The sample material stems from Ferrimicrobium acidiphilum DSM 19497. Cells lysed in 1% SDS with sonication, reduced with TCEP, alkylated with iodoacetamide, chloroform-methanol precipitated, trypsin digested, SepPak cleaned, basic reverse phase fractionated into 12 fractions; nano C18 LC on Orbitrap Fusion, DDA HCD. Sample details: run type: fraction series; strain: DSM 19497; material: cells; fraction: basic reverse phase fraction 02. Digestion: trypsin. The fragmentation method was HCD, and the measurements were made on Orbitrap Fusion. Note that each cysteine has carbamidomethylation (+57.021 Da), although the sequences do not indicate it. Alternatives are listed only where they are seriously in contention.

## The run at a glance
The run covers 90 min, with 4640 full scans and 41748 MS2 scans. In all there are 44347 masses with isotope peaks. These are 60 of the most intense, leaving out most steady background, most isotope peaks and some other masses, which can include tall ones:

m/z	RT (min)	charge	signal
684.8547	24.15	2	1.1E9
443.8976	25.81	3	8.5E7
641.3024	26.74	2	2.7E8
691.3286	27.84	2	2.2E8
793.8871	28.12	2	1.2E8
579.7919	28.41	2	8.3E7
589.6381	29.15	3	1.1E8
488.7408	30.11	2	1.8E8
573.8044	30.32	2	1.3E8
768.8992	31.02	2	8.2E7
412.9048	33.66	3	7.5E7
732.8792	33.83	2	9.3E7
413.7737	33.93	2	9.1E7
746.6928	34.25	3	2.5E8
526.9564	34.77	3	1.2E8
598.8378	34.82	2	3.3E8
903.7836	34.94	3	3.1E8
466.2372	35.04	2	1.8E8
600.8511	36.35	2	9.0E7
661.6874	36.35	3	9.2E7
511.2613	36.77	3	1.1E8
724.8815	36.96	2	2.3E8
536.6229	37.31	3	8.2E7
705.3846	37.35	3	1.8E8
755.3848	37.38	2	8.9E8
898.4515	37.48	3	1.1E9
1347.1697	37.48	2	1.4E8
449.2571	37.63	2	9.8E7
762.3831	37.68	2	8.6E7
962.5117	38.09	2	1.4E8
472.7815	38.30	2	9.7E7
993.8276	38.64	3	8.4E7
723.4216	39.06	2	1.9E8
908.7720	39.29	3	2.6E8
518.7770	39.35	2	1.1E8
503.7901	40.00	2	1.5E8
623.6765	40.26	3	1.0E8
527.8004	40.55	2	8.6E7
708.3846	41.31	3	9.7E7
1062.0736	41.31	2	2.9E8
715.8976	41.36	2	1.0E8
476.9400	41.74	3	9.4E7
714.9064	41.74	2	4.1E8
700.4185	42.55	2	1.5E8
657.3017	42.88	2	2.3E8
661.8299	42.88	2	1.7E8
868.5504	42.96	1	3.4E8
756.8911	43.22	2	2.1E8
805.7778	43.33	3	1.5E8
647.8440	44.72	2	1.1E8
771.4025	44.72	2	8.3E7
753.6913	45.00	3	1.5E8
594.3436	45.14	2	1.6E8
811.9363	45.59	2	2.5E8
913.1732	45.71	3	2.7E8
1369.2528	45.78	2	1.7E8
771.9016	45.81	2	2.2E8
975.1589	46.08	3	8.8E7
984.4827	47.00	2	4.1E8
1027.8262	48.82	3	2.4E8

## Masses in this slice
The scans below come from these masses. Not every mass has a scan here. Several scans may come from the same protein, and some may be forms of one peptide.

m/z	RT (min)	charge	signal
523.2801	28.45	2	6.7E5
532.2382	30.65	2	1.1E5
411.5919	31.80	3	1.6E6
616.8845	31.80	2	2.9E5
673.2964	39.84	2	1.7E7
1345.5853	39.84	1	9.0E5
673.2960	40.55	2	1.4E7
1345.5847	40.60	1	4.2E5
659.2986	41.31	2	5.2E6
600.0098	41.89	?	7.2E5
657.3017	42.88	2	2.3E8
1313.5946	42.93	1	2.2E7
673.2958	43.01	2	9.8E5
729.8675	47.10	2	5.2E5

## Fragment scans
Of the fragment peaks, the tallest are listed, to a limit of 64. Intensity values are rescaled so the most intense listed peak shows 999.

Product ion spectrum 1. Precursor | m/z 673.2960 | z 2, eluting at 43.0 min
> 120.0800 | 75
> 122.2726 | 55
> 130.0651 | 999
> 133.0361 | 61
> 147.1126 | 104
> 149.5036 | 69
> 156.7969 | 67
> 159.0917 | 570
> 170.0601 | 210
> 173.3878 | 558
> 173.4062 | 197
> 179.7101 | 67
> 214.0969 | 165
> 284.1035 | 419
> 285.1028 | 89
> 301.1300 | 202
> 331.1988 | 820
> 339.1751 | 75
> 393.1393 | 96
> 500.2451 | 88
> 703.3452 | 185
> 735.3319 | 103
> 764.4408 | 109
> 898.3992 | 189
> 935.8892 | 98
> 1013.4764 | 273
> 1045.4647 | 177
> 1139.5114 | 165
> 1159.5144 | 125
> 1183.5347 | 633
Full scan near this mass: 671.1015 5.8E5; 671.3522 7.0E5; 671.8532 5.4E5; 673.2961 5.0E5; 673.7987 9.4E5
Best match: WNFYDAW[Dioxidation]PSK (confidence 0.80); else something unlisted (confidence 0.20)
From: T4-like virus tail tube protein gp19 (FEAC_09130, A0A0D8FVS7), if the peptide is right
Annotation: 120.0800 imm. F | 147.1126 y1 | 159.0917 imm. W | 284.1035 b2-NH3 | 301.1300 b2 | 331.1988 y3 | 735.3319 y6 | 898.3992 y7 | 1045.4647 y8 | 1159.5144 y9

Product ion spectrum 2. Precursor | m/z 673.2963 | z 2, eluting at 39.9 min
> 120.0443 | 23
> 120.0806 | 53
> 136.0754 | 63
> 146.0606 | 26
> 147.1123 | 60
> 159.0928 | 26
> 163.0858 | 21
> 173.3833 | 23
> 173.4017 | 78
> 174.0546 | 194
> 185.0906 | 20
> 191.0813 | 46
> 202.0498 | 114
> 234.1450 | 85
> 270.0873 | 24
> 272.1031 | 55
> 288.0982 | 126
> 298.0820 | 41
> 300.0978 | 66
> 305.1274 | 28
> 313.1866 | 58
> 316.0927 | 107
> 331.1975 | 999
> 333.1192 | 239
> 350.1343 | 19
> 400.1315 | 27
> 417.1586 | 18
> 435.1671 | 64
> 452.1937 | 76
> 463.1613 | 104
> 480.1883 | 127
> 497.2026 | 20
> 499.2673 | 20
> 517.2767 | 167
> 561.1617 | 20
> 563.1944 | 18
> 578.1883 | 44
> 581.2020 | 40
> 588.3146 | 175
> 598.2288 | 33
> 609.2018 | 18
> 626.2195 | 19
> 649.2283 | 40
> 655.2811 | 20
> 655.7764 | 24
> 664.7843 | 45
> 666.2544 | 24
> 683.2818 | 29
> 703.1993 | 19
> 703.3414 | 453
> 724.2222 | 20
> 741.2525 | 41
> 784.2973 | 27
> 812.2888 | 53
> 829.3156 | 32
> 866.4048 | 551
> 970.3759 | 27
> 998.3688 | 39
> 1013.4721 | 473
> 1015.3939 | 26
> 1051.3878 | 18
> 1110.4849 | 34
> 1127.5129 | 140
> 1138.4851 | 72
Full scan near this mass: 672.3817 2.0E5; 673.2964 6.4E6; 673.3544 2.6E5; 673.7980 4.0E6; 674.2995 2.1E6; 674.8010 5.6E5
Best match: W[Dioxidation]NFYDAWPSK (confidence 0.90)
From: T4-like virus tail tube protein gp19 (FEAC_09130, A0A0D8FVS7)
Annotation: 120.0806 imm. F | 136.0754 imm. Y | 147.1123 y1 | 159.0928 imm. W | 185.0906 int PS | 191.0813 a1 | 234.1450 y2 | 305.1274 a2 | 313.1866 y3-H2O | 316.0927 b2-NH3 | 331.1975 y3 | 333.1192 b2 | 350.1343 int YDA | 452.1937 a3 | 463.1613 b3-NH3 | 480.1883 b3 | 497.2026 int FYDA | 499.2673 y4-H2O | 517.2767 y4 | 588.3146 y5 | 626.2195 b4-NH3 | 664.7843 precursor-NH3²⁺ | 703.3414 y6 | 741.2525 b5-NH3 | 812.2888 b6-NH3 | 829.3156 b6 | 866.4048 y7 | 998.3688 b7-NH3 | 1013.4721 y8 | 1015.3939 b7 | 1110.4849 y9-NH3 | 1127.5129 y9

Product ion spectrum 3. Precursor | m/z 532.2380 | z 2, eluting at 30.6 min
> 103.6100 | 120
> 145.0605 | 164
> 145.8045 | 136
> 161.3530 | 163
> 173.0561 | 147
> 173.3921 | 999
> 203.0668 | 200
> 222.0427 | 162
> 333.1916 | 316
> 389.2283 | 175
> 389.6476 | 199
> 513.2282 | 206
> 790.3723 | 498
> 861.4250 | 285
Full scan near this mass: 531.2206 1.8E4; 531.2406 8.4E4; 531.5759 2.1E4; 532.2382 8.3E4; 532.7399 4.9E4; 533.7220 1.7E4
Best match: DSANDDIWK (confidence 0.75); else something unlisted (confidence 0.25)
From: T4-like virus tail tube protein gp19 (FEAC_09130, A0A0D8FVS7), if the peptide is right
Annotation: 203.0668 b2 | 333.1916 y2 | 790.3723 y6 | 861.4250 y7

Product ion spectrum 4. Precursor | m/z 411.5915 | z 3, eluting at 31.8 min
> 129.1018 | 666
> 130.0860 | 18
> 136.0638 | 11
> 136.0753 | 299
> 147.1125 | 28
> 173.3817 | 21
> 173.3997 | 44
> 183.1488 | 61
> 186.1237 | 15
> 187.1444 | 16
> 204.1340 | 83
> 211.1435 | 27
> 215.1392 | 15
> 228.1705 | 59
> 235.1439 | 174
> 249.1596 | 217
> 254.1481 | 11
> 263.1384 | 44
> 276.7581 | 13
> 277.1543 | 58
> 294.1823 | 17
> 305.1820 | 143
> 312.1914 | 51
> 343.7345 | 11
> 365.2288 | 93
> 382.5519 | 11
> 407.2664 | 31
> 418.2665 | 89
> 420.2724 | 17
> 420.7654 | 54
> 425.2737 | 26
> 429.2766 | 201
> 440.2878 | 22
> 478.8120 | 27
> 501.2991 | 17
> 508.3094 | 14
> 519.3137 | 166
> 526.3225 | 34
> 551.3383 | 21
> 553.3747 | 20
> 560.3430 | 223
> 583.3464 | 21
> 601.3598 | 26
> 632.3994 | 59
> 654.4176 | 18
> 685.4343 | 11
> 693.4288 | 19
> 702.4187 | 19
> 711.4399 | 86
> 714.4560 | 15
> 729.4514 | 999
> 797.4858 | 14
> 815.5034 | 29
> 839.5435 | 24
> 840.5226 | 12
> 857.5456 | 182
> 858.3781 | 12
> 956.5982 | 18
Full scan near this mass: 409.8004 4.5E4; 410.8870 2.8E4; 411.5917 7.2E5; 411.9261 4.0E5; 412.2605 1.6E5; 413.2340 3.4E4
Best match: IYVKPITLTGK (confidence 0.99)
From: Uncharacterized protein (FEAC_19080, A0A0D8FSP6)
Annotation: 129.1018 y1-H2O | 130.0860 y1-NH3 | 136.0753 imm. Y | 147.1125 y1 | 183.1488 int PI-CO | 186.1237 y2-H2O | 187.1444 int IT-CO | 204.1340 y2 | 211.1435 int PI | 215.1392 int IT | 228.1705 int VK | 235.1439 int YV-CO | 249.1596 a2 | 263.1384 int YV | 277.1543 b2 | 294.1823 int PIT-H2O | 305.1820 y3 | 312.1914 int PIT | 365.2288 y7²⁺ | 418.2665 y4 | 420.2724 y8-H2O²⁺ | 420.7654 y8-NH3²⁺ | 425.2737 int PITL | 429.2766 y8²⁺ | 440.2878 int KPIT | 478.8120 y9²⁺ | 501.2991 y5-H2O | 519.3137 y5 | 526.3225 int PITLT | 551.3383 y10-H2O²⁺ | 560.3430 y10²⁺ | 583.3464 int PITLTG | 632.3994 y6 | 711.4399 y7-H2O | 714.4560 b6 | 729.4514 y7 | 797.4858 b7-H2O | 815.5034 b7 | 840.5226 y8-NH3 | 857.5456 y8

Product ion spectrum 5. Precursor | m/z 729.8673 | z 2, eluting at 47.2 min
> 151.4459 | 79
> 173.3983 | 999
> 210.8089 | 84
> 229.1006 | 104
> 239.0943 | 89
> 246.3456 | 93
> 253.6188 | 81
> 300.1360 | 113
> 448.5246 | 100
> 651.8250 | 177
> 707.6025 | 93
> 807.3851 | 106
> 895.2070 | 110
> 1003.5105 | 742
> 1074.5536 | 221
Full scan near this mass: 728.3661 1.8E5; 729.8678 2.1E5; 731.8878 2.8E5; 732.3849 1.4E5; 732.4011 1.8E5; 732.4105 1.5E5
Best match: GVPMAPVMAELMGR (confidence 0.90)
From: Acetoin:2,6-dichlorophenolindophenol oxidoreductase subunit alpha (acoA2, A0A0D8FWH8)
Annotation: 300.1360 int PMA | 651.8250 y12²⁺ | 807.3851 y7 | 1003.5105 y9 | 1074.5536 y10

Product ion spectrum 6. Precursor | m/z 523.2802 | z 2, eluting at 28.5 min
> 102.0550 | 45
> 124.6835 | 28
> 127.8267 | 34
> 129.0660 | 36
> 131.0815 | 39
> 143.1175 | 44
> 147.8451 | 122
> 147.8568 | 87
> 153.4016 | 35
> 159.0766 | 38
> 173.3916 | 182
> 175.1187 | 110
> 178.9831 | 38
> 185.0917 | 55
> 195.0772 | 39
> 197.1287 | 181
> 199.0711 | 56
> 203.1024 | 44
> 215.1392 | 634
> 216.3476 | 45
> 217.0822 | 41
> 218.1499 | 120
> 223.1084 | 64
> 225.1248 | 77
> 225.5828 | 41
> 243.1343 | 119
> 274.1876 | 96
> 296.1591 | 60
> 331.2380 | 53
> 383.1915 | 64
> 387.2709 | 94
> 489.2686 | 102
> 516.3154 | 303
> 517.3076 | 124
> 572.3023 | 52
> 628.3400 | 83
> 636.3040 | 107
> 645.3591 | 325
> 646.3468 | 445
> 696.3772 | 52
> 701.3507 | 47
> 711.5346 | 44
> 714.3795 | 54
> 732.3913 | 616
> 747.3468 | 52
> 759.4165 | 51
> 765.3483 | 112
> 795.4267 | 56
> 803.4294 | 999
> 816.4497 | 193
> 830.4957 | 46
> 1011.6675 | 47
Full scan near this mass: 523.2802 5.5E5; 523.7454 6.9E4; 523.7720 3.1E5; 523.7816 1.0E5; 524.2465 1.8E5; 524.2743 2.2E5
Best match: EIASQ[Deamidated]ELVR (confidence 0.98)
From: HTH-type transcriptional activator CmpR (cmpR1, A0A0D8FX75)
Annotation: 102.0550 a1 | 131.0815 int AS-CO | 159.0766 int AS | 175.1187 y1 | 199.0711 int SQ[Deamidated]-H2O | 215.1392 a2 | 217.0822 int SQ[Deamidated] | 225.1248 b2-H2O | 243.1343 b2 | 274.1876 y2 | 296.1591 b3-H2O | 383.1915 b4-H2O | 387.2709 y3 | 516.3154 y4 | 645.3591 y5 | 714.3795 y6-H2O | 732.3913 y6 | 803.4294 y7

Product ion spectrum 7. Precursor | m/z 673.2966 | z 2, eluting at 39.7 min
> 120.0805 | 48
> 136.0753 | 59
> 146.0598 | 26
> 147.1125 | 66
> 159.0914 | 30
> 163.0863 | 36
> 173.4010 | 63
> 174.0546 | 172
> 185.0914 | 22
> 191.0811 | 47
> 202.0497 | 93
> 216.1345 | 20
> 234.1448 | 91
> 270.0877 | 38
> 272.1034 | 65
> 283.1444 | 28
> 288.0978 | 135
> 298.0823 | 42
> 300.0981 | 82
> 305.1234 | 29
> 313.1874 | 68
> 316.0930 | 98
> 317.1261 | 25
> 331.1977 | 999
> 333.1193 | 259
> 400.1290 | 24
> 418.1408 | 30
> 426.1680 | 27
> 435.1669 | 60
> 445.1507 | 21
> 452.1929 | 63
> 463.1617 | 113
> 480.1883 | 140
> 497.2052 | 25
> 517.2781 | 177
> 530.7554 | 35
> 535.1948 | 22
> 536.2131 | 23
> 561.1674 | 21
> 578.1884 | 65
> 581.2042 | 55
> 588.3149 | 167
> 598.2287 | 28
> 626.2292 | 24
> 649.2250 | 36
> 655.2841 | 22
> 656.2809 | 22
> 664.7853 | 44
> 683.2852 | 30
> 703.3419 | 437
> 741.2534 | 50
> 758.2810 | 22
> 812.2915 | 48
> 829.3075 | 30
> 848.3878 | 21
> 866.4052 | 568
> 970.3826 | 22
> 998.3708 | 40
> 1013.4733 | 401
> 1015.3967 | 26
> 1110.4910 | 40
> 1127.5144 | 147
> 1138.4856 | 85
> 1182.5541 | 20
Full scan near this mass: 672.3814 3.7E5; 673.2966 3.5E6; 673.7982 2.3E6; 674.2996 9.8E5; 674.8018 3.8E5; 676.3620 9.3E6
Same precursor as scan 2 and at about the same time. Recurring here: that scan's y2, y3, y4, y5, y6, y7, y8 and y9.
Best match: W[Dioxidation]NFYDAWPSK (confidence 0.90)
From: T4-like virus tail tube protein gp19 (FEAC_09130, A0A0D8FVS7)
Annotation: 120.0805 imm. F | 136.0753 imm. Y | 147.1125 y1 | 159.0914 imm. W | 185.0914 int PS | 191.0811 a1 | 216.1345 y2-H2O | 234.1448 y2 | 305.1234 a2 | 313.1874 y3-H2O | 316.0930 b2-NH3 | 331.1977 y3 | 333.1193 b2 | 426.1680 int FYD | 452.1929 a3 | 463.1617 b3-NH3 | 480.1883 b3 | 497.2052 int FYDA | 517.2781 y4 | 536.2131 int YDAW | 588.3149 y5 | 626.2292 b4-NH3 | 664.7853 precursor-NH3²⁺ | 703.3419 y6 | 741.2534 b5-NH3 | 758.2810 b5 | 812.2915 b6-NH3 | 848.3878 y7-H2O | 866.4052 y7 | 998.3708 b7-NH3 | 1013.4733 y8 | 1015.3967 b7 | 1110.4910 y9-NH3 | 1127.5144 y9

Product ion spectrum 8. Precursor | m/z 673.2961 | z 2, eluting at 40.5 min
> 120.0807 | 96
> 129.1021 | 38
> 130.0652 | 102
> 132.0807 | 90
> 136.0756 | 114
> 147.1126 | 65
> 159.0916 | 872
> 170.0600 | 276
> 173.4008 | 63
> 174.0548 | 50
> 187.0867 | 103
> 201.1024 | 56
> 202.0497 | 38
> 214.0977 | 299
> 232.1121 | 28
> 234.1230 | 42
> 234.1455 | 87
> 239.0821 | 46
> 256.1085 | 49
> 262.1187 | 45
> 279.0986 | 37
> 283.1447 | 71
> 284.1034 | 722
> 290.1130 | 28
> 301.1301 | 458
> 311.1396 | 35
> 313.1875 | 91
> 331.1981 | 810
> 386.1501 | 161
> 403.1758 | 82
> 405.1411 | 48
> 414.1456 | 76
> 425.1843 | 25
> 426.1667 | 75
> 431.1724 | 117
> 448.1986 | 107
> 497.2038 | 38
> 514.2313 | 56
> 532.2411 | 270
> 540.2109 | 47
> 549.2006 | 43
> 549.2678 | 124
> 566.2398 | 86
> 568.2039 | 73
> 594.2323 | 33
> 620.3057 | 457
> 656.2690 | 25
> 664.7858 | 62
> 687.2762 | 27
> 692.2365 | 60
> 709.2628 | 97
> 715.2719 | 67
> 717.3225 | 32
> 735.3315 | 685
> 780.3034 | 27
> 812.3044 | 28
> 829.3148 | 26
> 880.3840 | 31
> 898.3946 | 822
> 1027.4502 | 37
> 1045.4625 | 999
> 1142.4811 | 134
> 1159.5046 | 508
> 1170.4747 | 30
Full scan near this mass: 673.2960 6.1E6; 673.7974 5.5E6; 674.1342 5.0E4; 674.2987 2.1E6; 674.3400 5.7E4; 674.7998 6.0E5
Same precursor as scan 2. A modification may sit on another residue here, which would move the fragments between the two sites. The peaks in common include scan 2's y1, y2 and y3.
Best match: WNFYDAW[Dioxidation]PSK (confidence 0.90)
From: T4-like virus tail tube protein gp19 (FEAC_09130, A0A0D8FVS7)
Annotation: 120.0807 imm. F | 129.1021 y1-H2O | 136.0756 imm. Y | 147.1126 y1 | 159.0916 imm. W | 234.1230 int NF-CO | 234.1455 y2 | 262.1187 int NF | 279.0986 int YD | 283.1447 int FY-CO | 284.1034 b2-NH3 | 290.1130 int AW[Dioxidation] | 301.1301 b2 | 311.1396 int FY | 313.1875 y3-H2O | 331.1981 y3 | 405.1411 int DAW[Dioxidation] | 425.1843 int NFY | 426.1667 int FYD | 431.1724 b3-NH3 | 448.1986 b3 | 497.2038 int FYDA | 514.2313 y8-H2O²⁺ | 532.2411 y4-NH3 | 540.2109 int NFYD | 549.2678 y4 | 568.2039 int YDAW[Dioxidation] | 594.2323 b4-NH3 | 620.3057 y5 | 664.7858 precursor-NH3²⁺ | 709.2628 b5-NH3 | 717.3225 y6-H2O | 735.3315 y6 | 780.3034 b6-NH3 | 880.3840 y7-H2O | 898.3946 y7 | 1027.4502 y8-H2O | 1045.4625 y8 | 1142.4811 y9-NH3 | 1159.5046 y9

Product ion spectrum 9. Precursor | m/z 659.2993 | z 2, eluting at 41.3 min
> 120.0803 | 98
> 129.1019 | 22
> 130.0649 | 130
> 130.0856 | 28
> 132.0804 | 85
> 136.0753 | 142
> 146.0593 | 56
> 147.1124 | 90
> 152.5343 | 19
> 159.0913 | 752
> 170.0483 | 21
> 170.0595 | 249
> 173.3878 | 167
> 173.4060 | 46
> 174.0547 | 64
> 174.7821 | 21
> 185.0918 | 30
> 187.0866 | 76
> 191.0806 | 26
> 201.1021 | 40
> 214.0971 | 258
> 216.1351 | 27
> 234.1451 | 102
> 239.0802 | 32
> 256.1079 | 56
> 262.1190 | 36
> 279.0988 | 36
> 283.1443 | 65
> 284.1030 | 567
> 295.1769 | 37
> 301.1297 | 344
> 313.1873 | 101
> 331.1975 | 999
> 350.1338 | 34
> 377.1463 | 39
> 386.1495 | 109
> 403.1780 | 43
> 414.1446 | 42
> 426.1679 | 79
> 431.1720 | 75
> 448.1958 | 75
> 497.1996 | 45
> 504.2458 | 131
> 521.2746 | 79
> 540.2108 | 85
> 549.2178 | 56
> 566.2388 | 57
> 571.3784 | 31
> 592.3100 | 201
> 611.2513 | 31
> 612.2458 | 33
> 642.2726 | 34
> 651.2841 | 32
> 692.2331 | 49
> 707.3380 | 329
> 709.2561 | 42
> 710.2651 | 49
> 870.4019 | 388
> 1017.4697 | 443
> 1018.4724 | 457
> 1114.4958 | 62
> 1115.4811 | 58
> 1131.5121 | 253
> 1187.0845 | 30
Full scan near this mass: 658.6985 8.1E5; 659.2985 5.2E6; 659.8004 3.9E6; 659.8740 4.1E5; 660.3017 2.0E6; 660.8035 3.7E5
Against scan 8, this peptide measures about 27.99 Da lighter. The peaks in common include scan 8's b2, b3, y1, y2 and y3. Shifted by that mass: that scan's y4 to 521.2746, y5 to 592.3100, y6 to 707.3380, y7 to 870.4019, y8 to 1017.4697.
Best match: WNFYDAW[Trp->Kynurenin]PSK (confidence 0.90)
From: T4-like virus tail tube protein gp19 (FEAC_09130, A0A0D8FVS7)
Annotation: 120.0803 imm. F | 129.1019 y1-H2O | 130.0856 y1-NH3 | 136.0753 imm. Y | 147.1124 y1 | 159.0913 imm. W | 185.0918 int PS | 216.1351 y2-H2O | 234.1451 y2 | 262.1190 int NF | 279.0988 int YD | 284.1030 b2-NH3 | 301.1297 b2 | 313.1873 y3-H2O | 331.1975 y3 | 350.1338 int YDA | 377.1463 int DAW[Trp->Kynurenin] | 426.1679 int FYD | 431.1720 b3-NH3 | 448.1958 b3 | 504.2458 y4-NH3 | 521.2746 y4 | 540.2108 int NFYD | 592.3100 y5 | 707.3380 y6 | 709.2561 b5-NH3 | 870.4019 y7 | 1017.4697 y8 | 1018.4724 y8+i | 1114.4958 y9-NH3 | 1131.5121 y9

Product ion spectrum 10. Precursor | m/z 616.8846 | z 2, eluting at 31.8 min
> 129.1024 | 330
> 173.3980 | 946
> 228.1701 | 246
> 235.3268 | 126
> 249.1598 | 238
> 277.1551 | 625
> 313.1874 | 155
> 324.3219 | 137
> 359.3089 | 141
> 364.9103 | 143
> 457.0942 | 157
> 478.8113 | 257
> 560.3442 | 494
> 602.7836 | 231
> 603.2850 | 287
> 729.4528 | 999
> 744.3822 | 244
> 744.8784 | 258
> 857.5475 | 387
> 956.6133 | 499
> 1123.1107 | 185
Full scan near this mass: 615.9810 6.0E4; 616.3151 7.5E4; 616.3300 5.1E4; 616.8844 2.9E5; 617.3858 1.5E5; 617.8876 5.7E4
Same neutral mass as scan 4, in a different charge state and at about the same time. Shared peaks include that scan's b2, y7, y8, y9²⁺ and y10²⁺.
Best match: IYVKPITLTGK (confidence 0.90)
From: Uncharacterized protein (FEAC_19080, A0A0D8FSP6)
Annotation: 129.1024 y1-H2O | 228.1701 int VK | 249.1598 a2 | 277.1551 b2 | 478.8113 y9²⁺ | 560.3442 y10²⁺ | 729.4528 y7 | 857.5475 y8 | 956.6133 y9

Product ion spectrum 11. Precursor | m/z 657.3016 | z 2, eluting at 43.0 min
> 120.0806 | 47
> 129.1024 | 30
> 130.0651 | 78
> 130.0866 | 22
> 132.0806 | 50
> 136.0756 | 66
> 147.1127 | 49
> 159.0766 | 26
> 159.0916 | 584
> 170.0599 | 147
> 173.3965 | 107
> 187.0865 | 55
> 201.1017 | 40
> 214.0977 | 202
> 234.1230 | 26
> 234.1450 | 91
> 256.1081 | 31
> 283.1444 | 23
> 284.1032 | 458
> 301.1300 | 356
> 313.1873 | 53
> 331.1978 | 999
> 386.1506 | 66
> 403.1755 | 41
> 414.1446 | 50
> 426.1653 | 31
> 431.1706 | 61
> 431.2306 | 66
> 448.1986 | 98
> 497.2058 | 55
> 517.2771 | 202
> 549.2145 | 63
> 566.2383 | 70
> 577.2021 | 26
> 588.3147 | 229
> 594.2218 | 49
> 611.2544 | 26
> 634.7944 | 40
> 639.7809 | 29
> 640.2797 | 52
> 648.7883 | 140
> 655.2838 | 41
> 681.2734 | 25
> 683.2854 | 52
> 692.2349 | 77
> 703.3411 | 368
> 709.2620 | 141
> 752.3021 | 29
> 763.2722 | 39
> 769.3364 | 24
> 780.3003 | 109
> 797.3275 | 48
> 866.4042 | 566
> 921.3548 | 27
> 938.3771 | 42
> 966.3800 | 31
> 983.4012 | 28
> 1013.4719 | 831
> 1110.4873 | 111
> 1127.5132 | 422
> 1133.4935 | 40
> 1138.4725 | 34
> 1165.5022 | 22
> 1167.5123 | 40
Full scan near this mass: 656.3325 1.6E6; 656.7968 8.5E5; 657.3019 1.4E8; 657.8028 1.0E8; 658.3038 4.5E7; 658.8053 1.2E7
Against scan 9, the neutral mass is about 4.00 Da lighter. Shared peaks include that scan's b2, b3, y1, y2 and y3. Moved by the same mass: that scan's y4 to 517.2771, y5 to 588.3147, y6 to 703.3411, y7 to 866.4042, y8 to 1013.4719.
Best match: WNFYDAWPSK (confidence 0.99)
From: T4-like virus tail tube protein gp19 (FEAC_09130, A0A0D8FVS7)
Annotation: 120.0806 imm. F | 129.1024 y1-H2O | 130.0866 y1-NH3 | 136.0756 imm. Y | 147.1127 y1 | 159.0916 imm. W | 234.1450 y2 | 284.1032 b2-NH3 | 301.1300 b2 | 313.1873 y3-H2O | 331.1978 y3 | 426.1653 int FYD | 431.1706 b3-NH3 | 448.1986 b3 | 497.2058 int FYDA | 517.2771 y4 | 588.3147 y5 | 648.7883 precursor-NH3²⁺ | 703.3411 y6 | 709.2620 b5-NH3 | 780.3003 b6-NH3 | 797.3275 b6 | 866.4042 y7 | 966.3800 b7-NH3 | 983.4012 b7 | 1013.4719 y8 | 1110.4873 y9-NH3 | 1127.5132 y9

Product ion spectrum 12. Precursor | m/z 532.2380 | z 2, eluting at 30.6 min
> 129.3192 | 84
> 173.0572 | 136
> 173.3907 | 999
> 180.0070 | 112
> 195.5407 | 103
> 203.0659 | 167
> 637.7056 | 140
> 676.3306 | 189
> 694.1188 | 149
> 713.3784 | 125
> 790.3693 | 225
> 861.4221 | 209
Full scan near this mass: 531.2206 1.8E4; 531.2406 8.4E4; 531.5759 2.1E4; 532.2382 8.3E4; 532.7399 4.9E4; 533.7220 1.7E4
Best match: DSANDDIWK (confidence 0.90)
From: T4-like virus tail tube protein gp19 (FEAC_09130, A0A0D8FVS7)
Annotation: 203.0659 b2 | 676.3306 y5 | 790.3693 y6 | 861.4221 y7

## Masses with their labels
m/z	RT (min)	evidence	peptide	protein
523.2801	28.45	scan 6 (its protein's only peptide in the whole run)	EIASQ[Deamidated]ELVR	cmpR1 (rests on one peptide)
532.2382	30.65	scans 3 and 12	DSANDDIWK	T4-like virus tail tube protein gp19 (A0A0D8FVS7)
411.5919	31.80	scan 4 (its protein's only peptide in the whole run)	IYVKPITLTGK	Uncharacterized protein (A0A0D8FSP6) (rests on one peptide)
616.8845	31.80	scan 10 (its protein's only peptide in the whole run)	IYVKPITLTGK	Uncharacterized protein (A0A0D8FSP6) (rests on one peptide)
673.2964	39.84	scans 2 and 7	W[Dioxidation]NFYDAWPSK	T4-like virus tail tube protein gp19 (A0A0D8FVS7)
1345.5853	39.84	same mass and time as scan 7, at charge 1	W[Dioxidation]NFYDAWPSK	T4-like virus tail tube protein gp19 (A0A0D8FVS7)
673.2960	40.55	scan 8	WNFYDAW[Dioxidation]PSK	T4-like virus tail tube protein gp19 (A0A0D8FVS7)
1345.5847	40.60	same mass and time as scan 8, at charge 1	WNFYDAW[Dioxidation]PSK	T4-like virus tail tube protein gp19 (A0A0D8FVS7)
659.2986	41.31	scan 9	WNFYDAW[Trp->Kynurenin]PSK	T4-like virus tail tube protein gp19 (A0A0D8FVS7)
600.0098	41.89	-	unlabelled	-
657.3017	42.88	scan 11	WNFYDAWPSK	T4-like virus tail tube protein gp19 (A0A0D8FVS7)
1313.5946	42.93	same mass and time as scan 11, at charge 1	WNFYDAWPSK	T4-like virus tail tube protein gp19 (A0A0D8FVS7)
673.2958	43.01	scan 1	WNFYDAW[Dioxidation]PSK (uncertain)	T4-like virus tail tube protein gp19 (A0A0D8FVS7), if the peptide is right
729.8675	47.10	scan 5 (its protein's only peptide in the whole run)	GVPMAPVMAELMGR	acoA2 (rests on one peptide)

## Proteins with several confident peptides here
- Scans 2, 7, 8, 9, 11 and 12: 2 peptides of T4-like virus tail tube protein gp19 (FEAC_09130, A0A0D8FVS7). These scans cover residues 77-85 and 122-131 of its 160 residues. Scans 1 and 3 may belong here too.